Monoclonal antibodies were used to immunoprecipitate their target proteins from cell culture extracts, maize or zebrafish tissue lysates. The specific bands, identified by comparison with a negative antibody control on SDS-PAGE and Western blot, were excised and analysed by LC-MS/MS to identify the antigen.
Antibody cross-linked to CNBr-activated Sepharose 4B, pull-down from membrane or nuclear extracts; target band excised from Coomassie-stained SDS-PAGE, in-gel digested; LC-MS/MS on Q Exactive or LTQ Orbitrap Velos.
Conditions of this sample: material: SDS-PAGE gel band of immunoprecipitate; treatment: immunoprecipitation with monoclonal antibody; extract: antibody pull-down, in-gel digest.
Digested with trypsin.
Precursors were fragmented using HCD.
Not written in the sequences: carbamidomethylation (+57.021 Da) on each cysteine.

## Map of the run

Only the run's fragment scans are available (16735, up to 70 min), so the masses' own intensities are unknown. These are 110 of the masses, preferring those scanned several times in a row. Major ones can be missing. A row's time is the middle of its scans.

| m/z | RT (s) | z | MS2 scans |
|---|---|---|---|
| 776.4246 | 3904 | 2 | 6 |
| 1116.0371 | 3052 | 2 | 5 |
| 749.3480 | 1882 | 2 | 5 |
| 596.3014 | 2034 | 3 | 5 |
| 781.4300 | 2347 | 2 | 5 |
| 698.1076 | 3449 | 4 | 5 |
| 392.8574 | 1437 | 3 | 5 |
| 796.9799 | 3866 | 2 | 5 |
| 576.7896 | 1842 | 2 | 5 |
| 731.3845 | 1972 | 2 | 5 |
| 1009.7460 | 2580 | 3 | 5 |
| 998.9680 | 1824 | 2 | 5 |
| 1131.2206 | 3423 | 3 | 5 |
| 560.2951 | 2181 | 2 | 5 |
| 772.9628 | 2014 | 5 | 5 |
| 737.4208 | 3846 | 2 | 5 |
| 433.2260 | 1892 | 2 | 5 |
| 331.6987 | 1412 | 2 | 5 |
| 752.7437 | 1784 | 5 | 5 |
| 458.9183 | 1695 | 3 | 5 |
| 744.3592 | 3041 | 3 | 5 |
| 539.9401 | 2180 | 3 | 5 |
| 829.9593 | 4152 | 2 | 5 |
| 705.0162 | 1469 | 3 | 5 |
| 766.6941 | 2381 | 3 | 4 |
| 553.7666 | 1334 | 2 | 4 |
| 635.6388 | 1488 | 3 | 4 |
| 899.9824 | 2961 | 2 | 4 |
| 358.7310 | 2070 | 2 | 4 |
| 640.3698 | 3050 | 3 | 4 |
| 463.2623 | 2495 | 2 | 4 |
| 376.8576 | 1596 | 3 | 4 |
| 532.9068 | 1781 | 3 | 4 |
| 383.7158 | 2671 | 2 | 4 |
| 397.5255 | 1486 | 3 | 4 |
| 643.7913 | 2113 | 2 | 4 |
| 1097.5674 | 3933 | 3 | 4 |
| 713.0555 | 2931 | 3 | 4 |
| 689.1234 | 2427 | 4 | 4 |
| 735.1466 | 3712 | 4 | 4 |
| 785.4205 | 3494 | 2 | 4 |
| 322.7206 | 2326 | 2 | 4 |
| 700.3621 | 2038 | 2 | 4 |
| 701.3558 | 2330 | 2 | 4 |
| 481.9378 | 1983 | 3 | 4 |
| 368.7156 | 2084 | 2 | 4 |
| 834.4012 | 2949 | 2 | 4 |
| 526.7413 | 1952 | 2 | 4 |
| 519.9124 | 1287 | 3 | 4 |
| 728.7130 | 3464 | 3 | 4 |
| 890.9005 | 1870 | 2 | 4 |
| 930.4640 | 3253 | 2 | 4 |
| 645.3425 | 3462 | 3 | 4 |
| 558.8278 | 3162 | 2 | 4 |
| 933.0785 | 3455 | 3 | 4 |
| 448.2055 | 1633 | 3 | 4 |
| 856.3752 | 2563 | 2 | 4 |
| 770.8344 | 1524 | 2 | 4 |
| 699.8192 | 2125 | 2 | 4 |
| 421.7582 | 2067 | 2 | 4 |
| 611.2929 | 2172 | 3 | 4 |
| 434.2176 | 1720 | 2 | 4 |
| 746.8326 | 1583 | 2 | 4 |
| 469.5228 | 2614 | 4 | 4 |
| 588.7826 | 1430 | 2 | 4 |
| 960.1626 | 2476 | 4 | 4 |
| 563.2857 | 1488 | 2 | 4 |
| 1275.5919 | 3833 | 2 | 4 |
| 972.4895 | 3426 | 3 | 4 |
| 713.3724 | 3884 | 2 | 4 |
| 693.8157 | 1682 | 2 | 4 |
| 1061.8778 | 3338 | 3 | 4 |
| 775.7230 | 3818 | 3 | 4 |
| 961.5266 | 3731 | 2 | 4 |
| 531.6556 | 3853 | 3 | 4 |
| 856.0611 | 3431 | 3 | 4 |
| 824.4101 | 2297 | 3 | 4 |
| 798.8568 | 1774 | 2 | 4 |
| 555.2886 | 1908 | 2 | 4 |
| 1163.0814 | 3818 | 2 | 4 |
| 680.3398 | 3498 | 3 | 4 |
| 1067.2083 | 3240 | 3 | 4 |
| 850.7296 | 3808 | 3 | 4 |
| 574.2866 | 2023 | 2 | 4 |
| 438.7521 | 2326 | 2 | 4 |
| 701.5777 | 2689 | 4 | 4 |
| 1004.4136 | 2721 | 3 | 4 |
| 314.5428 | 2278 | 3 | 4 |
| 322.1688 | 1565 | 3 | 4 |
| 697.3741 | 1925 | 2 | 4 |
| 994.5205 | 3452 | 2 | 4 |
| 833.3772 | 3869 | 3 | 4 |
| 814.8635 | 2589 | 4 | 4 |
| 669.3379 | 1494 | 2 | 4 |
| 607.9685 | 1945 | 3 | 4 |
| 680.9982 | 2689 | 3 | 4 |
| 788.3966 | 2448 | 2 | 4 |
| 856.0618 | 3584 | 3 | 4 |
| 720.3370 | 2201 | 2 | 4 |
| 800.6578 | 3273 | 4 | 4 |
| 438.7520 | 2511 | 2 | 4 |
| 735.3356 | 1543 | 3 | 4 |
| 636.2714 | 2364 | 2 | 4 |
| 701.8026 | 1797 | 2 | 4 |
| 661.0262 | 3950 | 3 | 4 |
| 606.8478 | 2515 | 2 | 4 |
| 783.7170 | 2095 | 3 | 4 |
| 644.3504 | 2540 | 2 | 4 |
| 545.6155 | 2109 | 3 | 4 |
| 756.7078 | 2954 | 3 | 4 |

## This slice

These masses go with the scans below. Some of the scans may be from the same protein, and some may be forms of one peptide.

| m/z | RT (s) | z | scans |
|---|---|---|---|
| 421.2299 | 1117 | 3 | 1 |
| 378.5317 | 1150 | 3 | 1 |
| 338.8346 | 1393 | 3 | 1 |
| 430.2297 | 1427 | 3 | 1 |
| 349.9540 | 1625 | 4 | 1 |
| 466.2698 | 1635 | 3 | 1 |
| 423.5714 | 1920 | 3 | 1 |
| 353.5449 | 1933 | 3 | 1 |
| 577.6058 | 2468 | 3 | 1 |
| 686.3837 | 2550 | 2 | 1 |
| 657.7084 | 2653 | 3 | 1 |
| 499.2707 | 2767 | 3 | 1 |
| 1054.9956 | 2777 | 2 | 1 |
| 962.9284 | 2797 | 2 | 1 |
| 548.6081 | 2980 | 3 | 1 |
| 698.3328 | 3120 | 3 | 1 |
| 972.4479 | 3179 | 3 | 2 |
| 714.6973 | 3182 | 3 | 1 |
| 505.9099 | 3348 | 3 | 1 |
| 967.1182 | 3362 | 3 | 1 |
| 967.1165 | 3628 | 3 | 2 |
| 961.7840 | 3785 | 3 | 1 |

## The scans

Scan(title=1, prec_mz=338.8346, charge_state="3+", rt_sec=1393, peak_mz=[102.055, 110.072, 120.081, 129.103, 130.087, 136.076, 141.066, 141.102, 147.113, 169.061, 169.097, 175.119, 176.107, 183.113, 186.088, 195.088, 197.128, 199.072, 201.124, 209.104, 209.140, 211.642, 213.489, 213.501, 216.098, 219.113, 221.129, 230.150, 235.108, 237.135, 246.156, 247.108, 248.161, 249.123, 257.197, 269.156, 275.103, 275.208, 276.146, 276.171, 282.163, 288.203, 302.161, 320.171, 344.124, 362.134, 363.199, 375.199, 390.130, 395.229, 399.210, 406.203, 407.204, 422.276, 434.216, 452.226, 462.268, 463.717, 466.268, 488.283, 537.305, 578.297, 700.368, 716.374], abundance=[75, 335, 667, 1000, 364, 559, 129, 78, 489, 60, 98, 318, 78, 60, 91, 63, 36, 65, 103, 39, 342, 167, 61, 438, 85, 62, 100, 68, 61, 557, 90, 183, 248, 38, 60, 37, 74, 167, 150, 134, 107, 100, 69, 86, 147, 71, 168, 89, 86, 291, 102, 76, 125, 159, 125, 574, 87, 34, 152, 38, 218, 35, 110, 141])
Candidate: ANEYDFKK [0.99]
Source protein: Nuclear pore complex protein Nup133 (NUP133, Q8WUM0, Homo sapiens)
Fragment assignments: 147.113 y1, 275.208 y2, 422.276 y3, 211.642 y3(2+), 537.305 y4, 269.156 y4(2+), 700.368 y5, 186.088 b2, 129.103 y1-H2O, 130.087 y1-NH3, 257.197 y2-H2O, 406.203 y6-H2O(2+), 463.717 y7-NH3(2+), 169.061 b2-NH3, 102.055 imm E, 120.081 imm F, 136.076 imm Y

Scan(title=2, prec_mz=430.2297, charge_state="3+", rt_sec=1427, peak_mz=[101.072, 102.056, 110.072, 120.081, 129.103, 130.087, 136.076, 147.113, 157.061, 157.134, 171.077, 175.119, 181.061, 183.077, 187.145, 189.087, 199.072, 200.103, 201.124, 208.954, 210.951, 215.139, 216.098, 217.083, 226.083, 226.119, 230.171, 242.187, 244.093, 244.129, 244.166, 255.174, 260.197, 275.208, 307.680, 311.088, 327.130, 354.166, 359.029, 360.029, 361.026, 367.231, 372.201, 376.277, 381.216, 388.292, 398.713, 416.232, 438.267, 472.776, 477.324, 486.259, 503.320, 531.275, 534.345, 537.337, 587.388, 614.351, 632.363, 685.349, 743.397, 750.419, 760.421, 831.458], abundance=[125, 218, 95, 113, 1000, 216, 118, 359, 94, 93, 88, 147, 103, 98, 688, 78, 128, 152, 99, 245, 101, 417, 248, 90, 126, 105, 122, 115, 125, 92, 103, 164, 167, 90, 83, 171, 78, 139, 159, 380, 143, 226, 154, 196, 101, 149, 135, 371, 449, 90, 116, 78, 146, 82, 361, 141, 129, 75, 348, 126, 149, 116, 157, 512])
Candidate: NETIAQEDKIK [0.99]
Source protein: Nuclear pore complex protein Nup133 (NUP133, Q8WUM0, Homo sapiens)
Fragment assignments: 147.113 y1, 260.197 y2, 388.292 y3, 503.320 y4, 632.363 y5, 760.421 y6, 831.458 y7, 416.232 y7(2+), 472.776 y8(2+), 244.093 b2, 129.103 y1-H2O, 130.087 y1-NH3, 242.187 y2-H2O, 614.351 y5-H2O, 307.680 y5-H2O(2+), 743.397 y6-NH3, 372.201 y6-NH3(2+), 226.083 b2-H2O, 327.130 b3-H2O, 216.098 a2, 486.259 int EDKI, 101.072 imm Q, 102.056 imm E

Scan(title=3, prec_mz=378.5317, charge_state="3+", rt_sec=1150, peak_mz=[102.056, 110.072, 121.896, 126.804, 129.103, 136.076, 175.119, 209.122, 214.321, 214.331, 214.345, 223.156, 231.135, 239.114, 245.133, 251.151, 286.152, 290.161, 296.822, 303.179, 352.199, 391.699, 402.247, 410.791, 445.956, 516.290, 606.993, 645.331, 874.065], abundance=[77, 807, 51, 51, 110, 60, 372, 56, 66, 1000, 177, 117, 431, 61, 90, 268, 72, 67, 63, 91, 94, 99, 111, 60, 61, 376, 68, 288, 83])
Candidate: HLTHENVQR [0.99]
Source protein: Splicing factor 3A subunit 3 (SF3A3, Q12874, Homo sapiens)
Fragment assignments: 175.119 y1, 303.179 y2, 402.247 y3, 516.290 y4, 645.331 y5, 391.699 y6(2+), 251.151 b2, 352.199 b3, 245.133 b4(2+), 286.152 y2-NH3, 223.156 a2, 239.114 int TH, 102.056 imm E, 110.072 imm H

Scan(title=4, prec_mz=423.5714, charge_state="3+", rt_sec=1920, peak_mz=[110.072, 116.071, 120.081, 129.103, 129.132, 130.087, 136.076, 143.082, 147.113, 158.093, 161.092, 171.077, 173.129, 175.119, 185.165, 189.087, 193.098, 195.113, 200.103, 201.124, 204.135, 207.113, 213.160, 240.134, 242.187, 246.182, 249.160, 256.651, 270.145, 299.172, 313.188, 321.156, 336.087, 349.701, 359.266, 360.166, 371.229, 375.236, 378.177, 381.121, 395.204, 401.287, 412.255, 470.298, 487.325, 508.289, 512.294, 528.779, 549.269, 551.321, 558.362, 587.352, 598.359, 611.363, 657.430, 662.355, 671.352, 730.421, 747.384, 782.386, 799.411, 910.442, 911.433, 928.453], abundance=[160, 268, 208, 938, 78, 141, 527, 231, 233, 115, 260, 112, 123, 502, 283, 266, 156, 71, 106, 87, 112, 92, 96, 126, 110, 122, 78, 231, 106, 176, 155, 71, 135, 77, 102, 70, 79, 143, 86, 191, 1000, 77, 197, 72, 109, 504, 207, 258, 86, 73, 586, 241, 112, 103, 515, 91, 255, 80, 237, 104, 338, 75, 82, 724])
Candidate: VLKEQYLGYR [0.99]
Source protein: Nucleoporin p58/p45 (NUP58, Q9BVL2, Homo sapiens)
Fragment assignments: 175.119 y1, 395.204 y3, 508.289 y4, 671.352 y5, 799.411 y6, 928.453 y7, 528.779 y8(2+), 213.160 b2, 470.298 b4, 598.359 b5, 158.093 y1-NH3, 321.156 y2-NH3, 378.177 y3-NH3, 782.386 y6-NH3, 910.442 y7-H2O, 911.433 y7-NH3, 185.165 a2, 371.229 int LKE, 549.269 int KEQY, 136.076 imm Y
Probably co-isolated: STVAQLVK (2+, m/z 423.26): 147.113 y1, 189.087 b2, 246.182 y2, 359.266 y3, 487.325 y4, 558.362 y5, 657.430 y6

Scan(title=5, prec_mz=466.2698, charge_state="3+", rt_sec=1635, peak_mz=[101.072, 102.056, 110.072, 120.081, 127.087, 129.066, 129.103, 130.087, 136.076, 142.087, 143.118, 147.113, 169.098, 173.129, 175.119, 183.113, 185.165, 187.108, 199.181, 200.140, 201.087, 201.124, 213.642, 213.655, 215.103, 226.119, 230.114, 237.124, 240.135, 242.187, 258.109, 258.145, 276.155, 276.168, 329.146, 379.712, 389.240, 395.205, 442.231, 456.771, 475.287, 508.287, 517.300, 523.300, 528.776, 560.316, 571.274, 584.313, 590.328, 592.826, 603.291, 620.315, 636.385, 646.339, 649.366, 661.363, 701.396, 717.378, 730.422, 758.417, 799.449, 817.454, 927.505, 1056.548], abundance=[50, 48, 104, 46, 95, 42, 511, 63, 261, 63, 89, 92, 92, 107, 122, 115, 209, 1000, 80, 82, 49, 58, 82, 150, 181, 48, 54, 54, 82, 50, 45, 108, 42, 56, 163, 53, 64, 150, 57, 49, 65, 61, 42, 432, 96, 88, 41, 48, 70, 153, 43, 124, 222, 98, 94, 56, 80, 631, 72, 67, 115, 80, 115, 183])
Relative to scan 4, this peptide measures about 128.10 Da heavier. Moved by the same mass: scan 4's y3 to 523.300 (y4 here), y4 to 636.385 (y5 here), y5 to 799.449 (y6 here), y6 to 927.505 (y7 here), y7 to 1056.548 (y8 here).
Candidate: VLKEQYLGYRK [0.99]
Source protein: Nucleoporin p58/p45 (NUP58, Q9BVL2, Homo sapiens)
Fragment assignments: 147.113 y1, 523.300 y4, 636.385 y5, 799.449 y6, 927.505 y7, 1056.548 y8, 528.776 y8(2+), 592.826 y9(2+), 649.366 y10(2+), 129.103 y1-H2O, 130.087 y1-NH3, 584.313 y9-NH3(2+), 185.165 a2, 101.072 imm Q, 102.056 imm E, 136.076 imm Y

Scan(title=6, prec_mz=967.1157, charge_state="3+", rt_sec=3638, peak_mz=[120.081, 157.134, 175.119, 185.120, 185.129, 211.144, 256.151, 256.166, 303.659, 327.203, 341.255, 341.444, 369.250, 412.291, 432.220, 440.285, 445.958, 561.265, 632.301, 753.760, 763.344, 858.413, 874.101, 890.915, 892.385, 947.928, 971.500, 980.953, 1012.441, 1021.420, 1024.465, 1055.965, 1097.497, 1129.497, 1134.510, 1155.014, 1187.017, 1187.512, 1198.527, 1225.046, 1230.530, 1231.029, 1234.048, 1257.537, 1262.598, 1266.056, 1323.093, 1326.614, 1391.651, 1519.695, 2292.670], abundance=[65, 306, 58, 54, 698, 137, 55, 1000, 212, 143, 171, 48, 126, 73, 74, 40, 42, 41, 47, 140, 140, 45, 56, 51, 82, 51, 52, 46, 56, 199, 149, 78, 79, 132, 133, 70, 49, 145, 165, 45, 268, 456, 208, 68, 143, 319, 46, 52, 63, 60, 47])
Candidate: LAALASDFSEDM[+15.9949]LQEKIEEMAEQER [0.99]
Source protein: Nuclear pore complex protein Nup133 (NUP133, Q8WUM0, Homo sapiens)
Fragment assignments: 175.119 y1, 432.220 y3, 561.265 y4, 632.301 y5, 763.344 y6, 892.385 y7, 1021.420 y8, 1134.510 y9, 1262.598 y10, 1391.651 y11, 1519.695 y12, 947.928 y15(2+), 1012.441 y16(2+), 1055.965 y17(2+), 1129.497 y18(2+), 1187.017 y19(2+), 1230.530 y20(2+), 1266.056 y21(2+), 185.129 b2, 256.166 b3, 369.250 b4, 440.285 b5, 1097.497 y18-CH4SO(2+), 1155.014 y19-CH4SO(2+), 1198.527 y20-CH4SO(2+), 1234.048 y21-CH4SO(2+), 1257.537 y21-NH3(2+), 157.134 a2, 341.255 a4, 412.291 a5, 327.203 int AALA, 120.081 imm F, 1231.029 y20(2+)+i

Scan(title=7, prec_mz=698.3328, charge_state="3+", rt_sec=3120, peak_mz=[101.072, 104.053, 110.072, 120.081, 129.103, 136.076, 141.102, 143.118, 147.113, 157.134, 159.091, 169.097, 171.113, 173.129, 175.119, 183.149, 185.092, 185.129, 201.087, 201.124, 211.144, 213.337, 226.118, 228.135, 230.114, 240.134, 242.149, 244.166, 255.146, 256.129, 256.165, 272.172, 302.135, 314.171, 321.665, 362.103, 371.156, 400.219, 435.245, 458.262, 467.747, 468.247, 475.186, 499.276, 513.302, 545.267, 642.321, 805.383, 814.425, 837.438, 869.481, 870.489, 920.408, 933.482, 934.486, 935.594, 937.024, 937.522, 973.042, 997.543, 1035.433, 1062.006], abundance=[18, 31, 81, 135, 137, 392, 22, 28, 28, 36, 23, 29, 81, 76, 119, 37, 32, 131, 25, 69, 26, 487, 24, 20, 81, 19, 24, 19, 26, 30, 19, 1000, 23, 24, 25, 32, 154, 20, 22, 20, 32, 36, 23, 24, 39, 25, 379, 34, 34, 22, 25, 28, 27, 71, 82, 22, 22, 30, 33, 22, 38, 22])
Candidate: AVTQISVDLMDDYPASDPR [0.99]
Source protein: Nuclear pore complex protein Nup133 (NUP133, Q8WUM0, Homo sapiens)
Fragment assignments: 175.119 y1, 272.172 y2, 545.267 y5, 642.321 y6, 321.665 y6(2+), 805.383 y7, 920.408 y8, 1035.433 y9, 171.113 b2, 400.219 b4, 513.302 b5, 814.425 b8, 255.146 y2-NH3, 143.118 a2, 244.166 a3, 141.102 int PA-CO, 169.097 int PA, 173.129 int VT-CO, 201.124 int VT, 230.114 int TQ, 242.149 int QI, 256.129 int PAS, 302.135 int SVD, 362.103 int MDD, 371.156 int PASD, 475.186 int DLMD, 101.072 imm Q, 104.053 imm M, 136.076 imm Y

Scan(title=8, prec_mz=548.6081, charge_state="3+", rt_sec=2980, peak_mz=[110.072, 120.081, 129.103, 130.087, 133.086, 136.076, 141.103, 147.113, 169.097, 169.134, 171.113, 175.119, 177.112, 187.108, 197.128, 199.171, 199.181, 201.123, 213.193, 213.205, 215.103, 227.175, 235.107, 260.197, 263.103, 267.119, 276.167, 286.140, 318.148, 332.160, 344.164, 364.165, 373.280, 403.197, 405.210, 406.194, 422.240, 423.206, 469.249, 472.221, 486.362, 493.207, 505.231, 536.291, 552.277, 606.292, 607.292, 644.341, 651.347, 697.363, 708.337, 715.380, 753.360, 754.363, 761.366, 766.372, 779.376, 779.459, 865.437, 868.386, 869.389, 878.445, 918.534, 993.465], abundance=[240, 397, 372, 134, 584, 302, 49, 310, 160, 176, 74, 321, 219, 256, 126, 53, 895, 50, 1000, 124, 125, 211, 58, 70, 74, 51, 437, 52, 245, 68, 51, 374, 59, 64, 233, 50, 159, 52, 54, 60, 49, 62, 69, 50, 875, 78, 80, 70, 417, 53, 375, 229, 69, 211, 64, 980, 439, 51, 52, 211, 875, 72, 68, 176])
Candidate: KM[+15.9949]FLGDAVDVFETR [0.99]
Source protein: Nucleoporin p58/p45 (NUP58, Q9BVL2, Homo sapiens)
Fragment assignments: 175.119 y1, 276.167 y2, 405.210 y3, 552.277 y4, 651.347 y5, 766.372 y6, 865.437 y7, 423.206 b3, 536.291 b4, 708.337 b6, 779.376 b7, 878.445 b8, 993.465 b9, 644.341 b6-CH4SO, 715.380 b7-CH4SO, 761.366 b7-H2O, 286.140 int LGD, 120.081 imm F

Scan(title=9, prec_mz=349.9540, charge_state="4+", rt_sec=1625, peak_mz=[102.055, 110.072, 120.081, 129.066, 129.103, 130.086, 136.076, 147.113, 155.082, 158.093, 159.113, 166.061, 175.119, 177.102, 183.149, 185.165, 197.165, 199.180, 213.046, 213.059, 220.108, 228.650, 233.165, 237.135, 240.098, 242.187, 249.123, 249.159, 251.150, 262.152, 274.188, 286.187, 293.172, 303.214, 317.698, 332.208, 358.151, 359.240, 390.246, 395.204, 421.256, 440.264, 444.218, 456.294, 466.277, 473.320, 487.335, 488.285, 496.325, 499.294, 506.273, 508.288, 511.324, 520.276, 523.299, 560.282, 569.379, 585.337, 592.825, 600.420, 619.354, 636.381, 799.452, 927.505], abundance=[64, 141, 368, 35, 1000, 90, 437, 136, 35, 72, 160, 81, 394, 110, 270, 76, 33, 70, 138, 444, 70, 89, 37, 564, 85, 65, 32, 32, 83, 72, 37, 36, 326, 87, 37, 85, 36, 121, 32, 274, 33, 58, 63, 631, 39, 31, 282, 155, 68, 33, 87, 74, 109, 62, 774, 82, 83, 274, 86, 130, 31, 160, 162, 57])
The same neutral mass as scan 5, at another charge and at about the same time. Shared peaks include scan 5's y1, y4, y5, y6, y7 and y9(2+).
Candidate: VLKEQYLGYRK [0.99]
Source protein: Nucleoporin p58/p45 (NUP58, Q9BVL2, Homo sapiens)
Fragment assignments: 147.113 y1, 303.214 y2, 466.277 y3, 523.299 y4, 262.152 y4(2+), 636.381 y5, 799.452 y6, 927.505 y7, 592.825 y9(2+), 129.103 y1-H2O, 130.086 y1-NH3, 286.187 y2-NH3, 506.273 y4-NH3, 619.354 y5-NH3, 185.165 a2, 102.055 imm E, 136.076 imm Y

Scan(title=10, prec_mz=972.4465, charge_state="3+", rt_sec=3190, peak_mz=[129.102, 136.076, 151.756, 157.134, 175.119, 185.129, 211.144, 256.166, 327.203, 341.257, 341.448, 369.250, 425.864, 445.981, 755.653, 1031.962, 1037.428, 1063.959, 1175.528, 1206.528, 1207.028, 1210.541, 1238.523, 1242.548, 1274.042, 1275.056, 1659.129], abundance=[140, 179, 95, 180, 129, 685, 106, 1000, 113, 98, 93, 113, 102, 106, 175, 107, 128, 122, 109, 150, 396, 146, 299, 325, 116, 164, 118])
Compared with scan 6, the neutral mass is about 15.99 Da heavier. Shared peaks include that scan's b2, b3, b4 and y1. Moved by the same mass, divided by the ion's charge: that scan's y8 to 1037.428, y17(2+) to 1063.959, y20(2+) to 1238.523, y21(2+) to 1274.042.
Candidate: LAALASDFSEDM[+15.9949]LQEKIEEM[+15.9949]AEQER [0.90]
Source protein: Nuclear pore complex protein Nup133 (NUP133, Q8WUM0, Homo sapiens)
Fragment assignments: 175.119 y1, 1037.428 y8, 1063.959 y17(2+), 1238.523 y20(2+), 1274.042 y21(2+), 185.129 b2, 256.166 b3, 369.250 b4, 1242.548 b22(2+), 1031.962 y17-CH4SO(2+), 1206.528 y20-CH4SO(2+), 157.134 a2, 341.257 a4, 327.203 int AALA, 1207.028 y20-CH4SO(2+)+i

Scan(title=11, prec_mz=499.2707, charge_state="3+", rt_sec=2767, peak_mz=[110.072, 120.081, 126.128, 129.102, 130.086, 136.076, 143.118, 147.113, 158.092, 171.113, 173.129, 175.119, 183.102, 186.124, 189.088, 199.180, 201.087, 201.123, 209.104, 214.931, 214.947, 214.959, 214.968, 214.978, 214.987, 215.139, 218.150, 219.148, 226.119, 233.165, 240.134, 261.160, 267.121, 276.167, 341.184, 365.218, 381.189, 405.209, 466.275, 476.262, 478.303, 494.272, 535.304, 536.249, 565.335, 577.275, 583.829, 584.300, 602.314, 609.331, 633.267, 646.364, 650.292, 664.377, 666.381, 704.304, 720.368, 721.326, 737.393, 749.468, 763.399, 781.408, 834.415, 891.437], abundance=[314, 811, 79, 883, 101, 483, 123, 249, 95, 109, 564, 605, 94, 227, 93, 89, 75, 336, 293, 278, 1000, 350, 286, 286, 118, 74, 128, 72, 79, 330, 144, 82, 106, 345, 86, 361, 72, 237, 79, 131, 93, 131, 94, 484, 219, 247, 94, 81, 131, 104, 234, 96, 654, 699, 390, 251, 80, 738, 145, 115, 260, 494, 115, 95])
Candidate: GKSLESLDTSLFAK [0.99]
Source protein: Splicing factor 3A subunit 3 (SF3A3, Q12874, Homo sapiens)
Fragment assignments: 147.113 y1, 218.150 y2, 365.218 y3, 478.303 y4, 565.335 y5, 666.381 y6, 781.408 y7, 186.124 b2, 602.314 b6, 129.102 y1-H2O, 130.086 y1-NH3, 201.123 y2-NH3, 763.399 y7-H2O, 584.300 b6-H2O, 120.081 imm F

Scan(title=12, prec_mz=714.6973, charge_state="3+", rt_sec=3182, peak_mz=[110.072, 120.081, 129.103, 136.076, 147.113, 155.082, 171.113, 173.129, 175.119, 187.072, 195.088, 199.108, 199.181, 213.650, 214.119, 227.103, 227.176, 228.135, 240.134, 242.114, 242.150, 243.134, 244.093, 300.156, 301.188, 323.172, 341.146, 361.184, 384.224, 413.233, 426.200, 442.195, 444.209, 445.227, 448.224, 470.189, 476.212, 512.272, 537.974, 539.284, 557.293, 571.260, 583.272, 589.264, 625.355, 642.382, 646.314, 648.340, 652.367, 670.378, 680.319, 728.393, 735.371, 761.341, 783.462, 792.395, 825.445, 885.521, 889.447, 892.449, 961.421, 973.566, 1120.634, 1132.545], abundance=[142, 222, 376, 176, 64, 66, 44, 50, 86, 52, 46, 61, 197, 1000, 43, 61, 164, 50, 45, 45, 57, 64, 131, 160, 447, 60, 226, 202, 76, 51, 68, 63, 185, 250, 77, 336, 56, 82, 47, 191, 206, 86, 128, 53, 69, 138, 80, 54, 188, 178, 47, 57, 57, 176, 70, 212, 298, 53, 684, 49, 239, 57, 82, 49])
Candidate: not identified

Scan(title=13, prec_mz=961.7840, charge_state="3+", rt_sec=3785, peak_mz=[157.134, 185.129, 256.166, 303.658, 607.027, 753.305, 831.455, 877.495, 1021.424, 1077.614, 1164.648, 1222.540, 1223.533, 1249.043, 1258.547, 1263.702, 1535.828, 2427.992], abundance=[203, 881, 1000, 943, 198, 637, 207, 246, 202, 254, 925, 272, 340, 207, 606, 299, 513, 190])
Relative to scan 6, the neutral mass is about 16.00 Da lighter. Recurring here: scan 6's b2, b3 and y8. Shifted by that mass, divided by the ion's charge: that scan's y20(2+) to 1222.540.
Candidate: LAALASDFSEDMLQEKIEEMAEQER [0.60] or something unlisted [0.40]
Source protein: Nuclear pore complex protein Nup133 (NUP133, Q8WUM0, Homo sapiens), if the peptide is right
Fragment assignments: 1021.424 y8, 1222.540 y20(2+), 185.129 b2, 256.166 b3, 1249.043 y21-H2O(2+), 157.134 a2
Probably co-isolated: ATTLSNAVSSLASTGLSLTK (2+, m/z 961.53): 877.495 y9, 1077.614 y11, 1164.648 y12, 1535.828 y16

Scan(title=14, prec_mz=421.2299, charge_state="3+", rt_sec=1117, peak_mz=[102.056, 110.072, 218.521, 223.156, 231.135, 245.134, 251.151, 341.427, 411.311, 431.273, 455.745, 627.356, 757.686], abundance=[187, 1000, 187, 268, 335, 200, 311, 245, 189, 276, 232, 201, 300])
Against scan 3, this peptide measures about 128.09 Da heavier. Recurring here: scan 3's b2 and b4(2+). Shifted by that mass, divided by the ion's charge: that scan's y2 to 431.273 (y3 here), y6(2+) to 455.745 (y7(2+) here).
Candidate: HLTHENVQRK [0.90]
Source protein: Splicing factor 3A subunit 3 (SF3A3, Q12874, Homo sapiens)
Fragment assignments: 431.273 y3, 455.745 y7(2+), 251.151 b2, 245.134 b4(2+), 627.356 y5-NH3, 223.156 a2, 102.056 imm E, 110.072 imm H

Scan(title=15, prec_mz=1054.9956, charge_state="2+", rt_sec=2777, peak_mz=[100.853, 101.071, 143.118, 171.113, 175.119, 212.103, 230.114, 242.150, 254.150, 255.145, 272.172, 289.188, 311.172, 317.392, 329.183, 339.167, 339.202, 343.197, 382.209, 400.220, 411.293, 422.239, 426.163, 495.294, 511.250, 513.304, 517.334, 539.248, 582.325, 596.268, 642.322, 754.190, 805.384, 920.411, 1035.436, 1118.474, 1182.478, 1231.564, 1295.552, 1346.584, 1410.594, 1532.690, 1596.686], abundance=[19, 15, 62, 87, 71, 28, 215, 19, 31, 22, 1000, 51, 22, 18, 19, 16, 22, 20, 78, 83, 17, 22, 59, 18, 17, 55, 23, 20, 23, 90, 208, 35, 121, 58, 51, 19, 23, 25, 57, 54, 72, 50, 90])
Against scan 7, the neutral mass is about 16.00 Da heavier. Recurring here: that scan's b4, b5, y1, y2, y6, y7, y8 and y9.
Candidate: AVTQISVDLM[+15.9949]DDYPASDPR [0.99]
Source protein: Nuclear pore complex protein Nup133 (NUP133, Q8WUM0, Homo sapiens)
Fragment assignments: 175.119 y1, 272.172 y2, 642.322 y6, 805.384 y7, 920.411 y8, 1035.436 y9, 1182.478 y10, 1295.552 y11, 1410.594 y12, 1596.686 y14, 171.113 b2, 400.220 b4, 513.304 b5, 255.145 y2-NH3, 1118.474 y10-CH4SO, 1231.564 y11-CH4SO, 1346.584 y12-CH4SO, 1532.690 y14-CH4SO, 254.150 b3-H2O, 382.209 b4-H2O, 495.294 b5-H2O, 582.325 b6-H2O, 143.118 a2, 212.103 int TQ-H2O, 230.114 int TQ, 242.150 int QI, 311.172 int VTQ-H2O, 329.183 int VTQ, 343.197 int TQI, 101.071 imm Q

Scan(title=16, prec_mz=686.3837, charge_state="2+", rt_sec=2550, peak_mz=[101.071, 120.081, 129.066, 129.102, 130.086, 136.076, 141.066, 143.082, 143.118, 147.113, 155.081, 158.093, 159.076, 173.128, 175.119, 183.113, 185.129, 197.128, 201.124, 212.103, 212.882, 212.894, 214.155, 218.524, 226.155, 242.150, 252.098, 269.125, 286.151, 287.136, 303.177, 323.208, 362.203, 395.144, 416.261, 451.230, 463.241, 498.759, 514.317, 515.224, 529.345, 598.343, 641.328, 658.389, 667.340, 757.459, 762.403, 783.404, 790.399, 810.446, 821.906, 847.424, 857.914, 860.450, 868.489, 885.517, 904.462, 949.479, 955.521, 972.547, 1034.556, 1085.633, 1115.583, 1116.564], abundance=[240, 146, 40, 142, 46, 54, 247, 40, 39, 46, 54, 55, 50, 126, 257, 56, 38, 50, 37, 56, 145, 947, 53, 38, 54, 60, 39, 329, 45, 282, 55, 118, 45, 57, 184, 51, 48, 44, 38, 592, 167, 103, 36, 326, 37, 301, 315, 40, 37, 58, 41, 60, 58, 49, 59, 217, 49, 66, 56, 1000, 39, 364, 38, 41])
Candidate: GTQLSQVEILQR [0.99]
Source protein: DNA-binding protein inhibitor ID-3 (ID3, Q02535, Homo sapiens)
Fragment assignments: 175.119 y1, 303.177 y2, 416.261 y3, 529.345 y4, 658.389 y5, 757.459 y6, 885.517 y7, 972.547 y8, 1085.633 y9, 159.076 b2, 287.136 b3, 158.093 y1-NH3, 286.151 y2-NH3, 868.489 y7-NH3, 955.521 y8-NH3, 598.343 y10-H2O(2+), 141.066 b2-H2O, 269.125 b3-H2O, 173.128 int LS-CO, 183.113 int LS-H2O, 201.124 int LS, 214.155 int QL-CO, 242.150 int QL, 101.071 imm Q

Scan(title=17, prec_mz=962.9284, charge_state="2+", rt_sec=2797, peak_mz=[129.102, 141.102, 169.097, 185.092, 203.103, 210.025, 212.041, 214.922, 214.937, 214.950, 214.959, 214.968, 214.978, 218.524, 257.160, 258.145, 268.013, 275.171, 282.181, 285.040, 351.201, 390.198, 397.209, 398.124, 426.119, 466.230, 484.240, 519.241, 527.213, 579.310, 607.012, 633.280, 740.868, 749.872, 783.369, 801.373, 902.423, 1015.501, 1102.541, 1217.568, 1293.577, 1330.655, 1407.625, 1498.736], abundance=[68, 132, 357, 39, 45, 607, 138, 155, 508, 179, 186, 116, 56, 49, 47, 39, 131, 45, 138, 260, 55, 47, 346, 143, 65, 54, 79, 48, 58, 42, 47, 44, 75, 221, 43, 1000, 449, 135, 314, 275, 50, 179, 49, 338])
Candidate: none found

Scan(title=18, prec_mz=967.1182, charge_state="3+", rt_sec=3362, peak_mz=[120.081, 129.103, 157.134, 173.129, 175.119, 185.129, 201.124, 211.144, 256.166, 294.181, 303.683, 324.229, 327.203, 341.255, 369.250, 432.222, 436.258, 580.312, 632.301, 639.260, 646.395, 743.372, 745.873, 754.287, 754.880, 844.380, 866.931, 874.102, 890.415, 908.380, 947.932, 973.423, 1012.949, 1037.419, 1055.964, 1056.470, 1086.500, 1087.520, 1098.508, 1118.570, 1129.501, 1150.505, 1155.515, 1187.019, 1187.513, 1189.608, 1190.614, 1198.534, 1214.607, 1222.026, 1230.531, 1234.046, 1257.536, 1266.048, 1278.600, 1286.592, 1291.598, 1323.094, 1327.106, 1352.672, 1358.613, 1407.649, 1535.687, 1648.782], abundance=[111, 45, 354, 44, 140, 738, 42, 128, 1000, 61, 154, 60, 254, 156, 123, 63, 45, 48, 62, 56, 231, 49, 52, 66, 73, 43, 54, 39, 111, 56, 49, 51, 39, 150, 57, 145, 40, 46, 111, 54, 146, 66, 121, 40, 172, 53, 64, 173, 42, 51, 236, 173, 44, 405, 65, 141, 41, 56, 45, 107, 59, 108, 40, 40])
The same precursor as scan 6, but 5 min earlier. A modification may sit on another residue here, which would move the fragments between the two sites. Shared peaks include scan 6's y3, y5, y15(2+), y17(2+), y18(2+), y19(2+), y20(2+) and y21(2+).
Candidate: LAALASDFSEDMLQEKIEEM[+15.9949]AEQER [0.99]
Source protein: Nuclear pore complex protein Nup133 (NUP133, Q8WUM0, Homo sapiens)
Fragment assignments: 175.119 y1, 432.222 y3, 632.301 y5, 908.380 y7, 1037.419 y8, 1150.505 y9, 1278.600 y10, 1407.649 y11, 1535.687 y12, 1648.782 y13, 890.415 y14(2+), 947.932 y15(2+), 1055.964 y17(2+), 1129.501 y18(2+), 1187.019 y19(2+), 1230.531 y20(2+), 1266.048 y21(2+), 185.129 b2, 256.166 b3, 369.250 b4, 844.380 y7-CH4SO, 973.423 y8-CH4SO, 1086.500 y9-CH4SO, 1214.607 y10-CH4SO, 1198.534 y20-CH4SO(2+), 1222.026 y20-NH3(2+), 1234.046 y21-CH4SO(2+), 1257.536 y21-NH3(2+), 157.134 a2, 341.255 a4, 327.203 int AALA, 120.081 imm F

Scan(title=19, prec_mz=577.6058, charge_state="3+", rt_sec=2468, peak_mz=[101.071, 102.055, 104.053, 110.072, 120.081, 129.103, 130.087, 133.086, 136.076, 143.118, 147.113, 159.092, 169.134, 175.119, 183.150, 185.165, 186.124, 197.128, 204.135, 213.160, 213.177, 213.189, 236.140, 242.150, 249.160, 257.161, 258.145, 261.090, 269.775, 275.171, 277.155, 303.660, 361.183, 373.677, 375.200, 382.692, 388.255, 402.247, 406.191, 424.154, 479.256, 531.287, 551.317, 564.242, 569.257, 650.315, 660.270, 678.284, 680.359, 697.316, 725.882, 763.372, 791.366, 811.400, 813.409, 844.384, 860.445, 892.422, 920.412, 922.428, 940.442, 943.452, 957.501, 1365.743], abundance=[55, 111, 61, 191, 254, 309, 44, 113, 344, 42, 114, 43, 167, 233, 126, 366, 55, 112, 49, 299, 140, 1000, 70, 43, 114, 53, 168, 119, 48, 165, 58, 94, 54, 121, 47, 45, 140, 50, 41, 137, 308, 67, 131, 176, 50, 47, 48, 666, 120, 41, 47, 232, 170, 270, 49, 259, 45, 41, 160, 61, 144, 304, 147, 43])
Candidate: ERYDNLEMEYLQK [0.99]
Source protein: Nuclear pore complex protein Nup133 (NUP133, Q8WUM0, Homo sapiens)
Fragment assignments: 147.113 y1, 275.171 y2, 388.255 y3, 551.317 y4, 680.359 y5, 811.400 y6, 940.442 y7, 564.242 b4, 678.284 b5, 791.366 b6, 920.412 b7, 129.103 y1-H2O, 130.087 y1-NH3, 257.161 y2-H2O, 258.145 y2-NH3, 922.428 y7-H2O, 660.270 b5-H2O, 102.055 a1, 763.372 a6, 424.154 int MEY, 101.071 imm Q, 104.053 imm M, 136.076 imm Y

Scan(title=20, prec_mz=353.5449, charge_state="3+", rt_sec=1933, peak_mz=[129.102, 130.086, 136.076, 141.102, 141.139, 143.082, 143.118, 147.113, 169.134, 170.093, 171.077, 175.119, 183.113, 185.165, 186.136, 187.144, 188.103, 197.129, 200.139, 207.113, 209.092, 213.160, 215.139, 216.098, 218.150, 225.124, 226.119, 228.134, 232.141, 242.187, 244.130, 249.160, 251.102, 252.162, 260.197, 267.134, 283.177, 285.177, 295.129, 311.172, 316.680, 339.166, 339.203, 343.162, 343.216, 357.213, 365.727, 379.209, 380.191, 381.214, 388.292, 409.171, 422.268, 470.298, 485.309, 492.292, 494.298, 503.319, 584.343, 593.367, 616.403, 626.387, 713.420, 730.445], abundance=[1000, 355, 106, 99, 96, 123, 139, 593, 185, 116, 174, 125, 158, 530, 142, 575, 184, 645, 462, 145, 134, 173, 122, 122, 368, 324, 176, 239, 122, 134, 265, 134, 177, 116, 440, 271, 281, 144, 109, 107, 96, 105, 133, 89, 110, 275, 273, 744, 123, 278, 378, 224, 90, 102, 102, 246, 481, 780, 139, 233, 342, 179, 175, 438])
Candidate: NTLNIDKLK [0.99]
Source protein: Nucleoporin p58/p45 (NUP58, Q9BVL2, Homo sapiens)
Fragment assignments: 147.113 y1, 260.197 y2, 388.292 y3, 503.319 y4, 252.162 y4(2+), 616.403 y5, 730.445 y6, 365.727 y6(2+), 422.268 y7(2+), 216.098 b2, 129.102 y1-H2O, 130.086 y1-NH3, 242.187 y2-H2O, 186.136 y3-NH3(2+), 485.309 y4-H2O, 713.420 y6-NH3, 357.213 y6-NH3(2+), 311.172 b3-H2O, 188.103 a2, 343.162 int NID, 470.298 int IDKL

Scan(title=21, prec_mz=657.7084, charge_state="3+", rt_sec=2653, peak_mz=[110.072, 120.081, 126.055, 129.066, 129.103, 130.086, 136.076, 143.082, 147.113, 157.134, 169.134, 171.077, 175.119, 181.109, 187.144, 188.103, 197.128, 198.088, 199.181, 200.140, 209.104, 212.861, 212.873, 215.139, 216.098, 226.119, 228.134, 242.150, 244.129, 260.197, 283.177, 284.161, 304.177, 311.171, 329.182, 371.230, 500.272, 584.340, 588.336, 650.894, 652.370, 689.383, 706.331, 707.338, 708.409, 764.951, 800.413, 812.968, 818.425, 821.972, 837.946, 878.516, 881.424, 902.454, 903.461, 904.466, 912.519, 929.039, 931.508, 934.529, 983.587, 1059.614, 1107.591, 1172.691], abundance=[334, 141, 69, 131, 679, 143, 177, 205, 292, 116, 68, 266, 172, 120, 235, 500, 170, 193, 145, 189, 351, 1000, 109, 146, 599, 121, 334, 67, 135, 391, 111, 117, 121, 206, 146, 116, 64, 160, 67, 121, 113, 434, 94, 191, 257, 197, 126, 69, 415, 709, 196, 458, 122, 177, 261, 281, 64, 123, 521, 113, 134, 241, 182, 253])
Compared with scan 20, this peptide measures about 912.49 Da heavier. Recurring here: scan 20's b2, y1 and y2. Shifted by that mass, divided by the ion's charge: that scan's y4(2+) to 708.409 (y12(2+) here), y6(2+) to 821.972 (y14(2+) here), y7(2+) to 878.516 (y15(2+) here).
Candidate: NTLNIDKLKIETAQELK [0.99]
Source protein: Nucleoporin p58/p45 (NUP58, Q9BVL2, Homo sapiens)
Fragment assignments: 147.113 y1, 260.197 y2, 588.336 y5, 689.383 y6, 818.425 y7, 931.508 y8, 1059.614 y9, 1172.691 y10, 650.894 y11(2+), 708.409 y12(2+), 764.951 y13(2+), 821.972 y14(2+), 878.516 y15(2+), 929.039 y16(2+), 216.098 b2, 329.182 b3, 912.519 b8, 129.103 y1-H2O, 130.086 y1-NH3, 371.230 y3-H2O, 500.272 y4-NH3, 800.413 y7-H2O, 812.968 y14-H2O(2+), 198.088 b2-H2O, 311.171 b3-H2O, 188.103 a2, 187.144 int TL-CO, 197.128 int TL-H2O, 200.140 int LN-CO, 215.139 int TL, 228.134 int LN, 244.129 int DK

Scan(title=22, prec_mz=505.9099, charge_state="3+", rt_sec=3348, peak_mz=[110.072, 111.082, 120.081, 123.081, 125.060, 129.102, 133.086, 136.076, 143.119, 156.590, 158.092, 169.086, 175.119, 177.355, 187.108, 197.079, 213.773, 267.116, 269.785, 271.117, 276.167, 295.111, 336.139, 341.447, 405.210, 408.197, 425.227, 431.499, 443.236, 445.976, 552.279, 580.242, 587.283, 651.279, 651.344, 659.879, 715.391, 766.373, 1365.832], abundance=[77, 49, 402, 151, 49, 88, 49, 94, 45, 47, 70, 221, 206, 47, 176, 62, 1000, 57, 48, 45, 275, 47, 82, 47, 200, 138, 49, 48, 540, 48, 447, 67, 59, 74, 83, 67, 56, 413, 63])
Against scan 8, the neutral mass is about 128.09 Da lighter. The peaks in common include that scan's y1, y2, y3, y4, y5 and y6. Shifted by that mass: that scan's b3 to 295.111 (b2 here), b4 to 408.197 (b3 here), b6 to 580.242 (b5 here), b7 to 651.279 (b6 here).
Candidate: M[+15.9949]FLGDAVDVFETR [0.99]
Source protein: Nucleoporin p58/p45 (NUP58, Q9BVL2, Homo sapiens)
Fragment assignments: 175.119 y1, 276.167 y2, 405.210 y3, 552.279 y4, 651.344 y5, 766.373 y6, 295.111 b2, 408.197 b3, 580.242 b5, 651.279 b6, 158.092 y1-NH3, 587.283 b6-CH4SO, 267.116 a2, 120.081 imm F

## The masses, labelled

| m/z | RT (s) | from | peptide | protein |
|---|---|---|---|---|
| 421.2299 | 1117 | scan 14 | HLTHENVQRK | SF3A3 |
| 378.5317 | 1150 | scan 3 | HLTHENVQR | SF3A3 |
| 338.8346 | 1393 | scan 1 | ANEYDFKK | NUP133 |
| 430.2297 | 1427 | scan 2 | NETIAQEDKIK | NUP133 |
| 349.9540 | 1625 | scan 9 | VLKEQYLGYRK | NUP58 |
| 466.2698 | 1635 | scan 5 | VLKEQYLGYRK | NUP58 |
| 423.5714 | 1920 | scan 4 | VLKEQYLGYR | NUP58 |
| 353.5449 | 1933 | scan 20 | NTLNIDKLK | NUP58 |
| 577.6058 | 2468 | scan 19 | ERYDNLEMEYLQK | NUP133 |
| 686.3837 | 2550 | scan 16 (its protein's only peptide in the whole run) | GTQLSQVEILQR | ID3 (rests on one peptide) |
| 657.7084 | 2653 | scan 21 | NTLNIDKLKIETAQELK | NUP58 |
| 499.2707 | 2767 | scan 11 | GKSLESLDTSLFAK | SF3A3 |
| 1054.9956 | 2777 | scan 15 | AVTQISVDLM[+15.9949]DDYPASDPR | NUP133 |
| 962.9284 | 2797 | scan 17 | unlabelled | - |
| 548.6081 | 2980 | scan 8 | KM[+15.9949]FLGDAVDVFETR | NUP58 |
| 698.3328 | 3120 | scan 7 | AVTQISVDLMDDYPASDPR | NUP133 |
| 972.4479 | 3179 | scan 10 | LAALASDFSEDM[+15.9949]LQEKIEEM[+15.9949]AEQER | NUP133 |
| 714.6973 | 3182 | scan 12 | unlabelled | - |
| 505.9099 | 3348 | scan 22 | M[+15.9949]FLGDAVDVFETR | NUP58 |
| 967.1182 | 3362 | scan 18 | LAALASDFSEDMLQEKIEEM[+15.9949]AEQER | NUP133 |
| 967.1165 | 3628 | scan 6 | LAALASDFSEDM[+15.9949]LQEKIEEMAEQER | NUP133 |
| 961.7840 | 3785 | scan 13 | LAALASDFSEDMLQEKIEEMAEQER (uncertain) | NUP133, if the peptide is right |

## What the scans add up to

- Scans 1, 2, 6, 7, 10, 15, 18 and 19: 5 peptides of Nuclear pore complex protein Nup133 (NUP133, Q8WUM0, Homo sapiens). These scans cover residues 510-520, 560-578, 830-842, 976-1000 and 1043-1050 of its 1156 residues. Scan 13 may belong here too.
- Scans 3, 11 and 14: 3 peptides of Splicing factor 3A subunit 3 (SF3A3, Q12874, Homo sapiens). These scans cover residues 290-303 and 339-348 of its 501 residues.
- Scans 4, 5, 8, 9, 20, 21 and 22: 6 peptides of Nucleoporin p58/p45 (NUP58, Q9BVL2, Homo sapiens). These scans cover residues 304-320 and 412-435 of its 599 residues.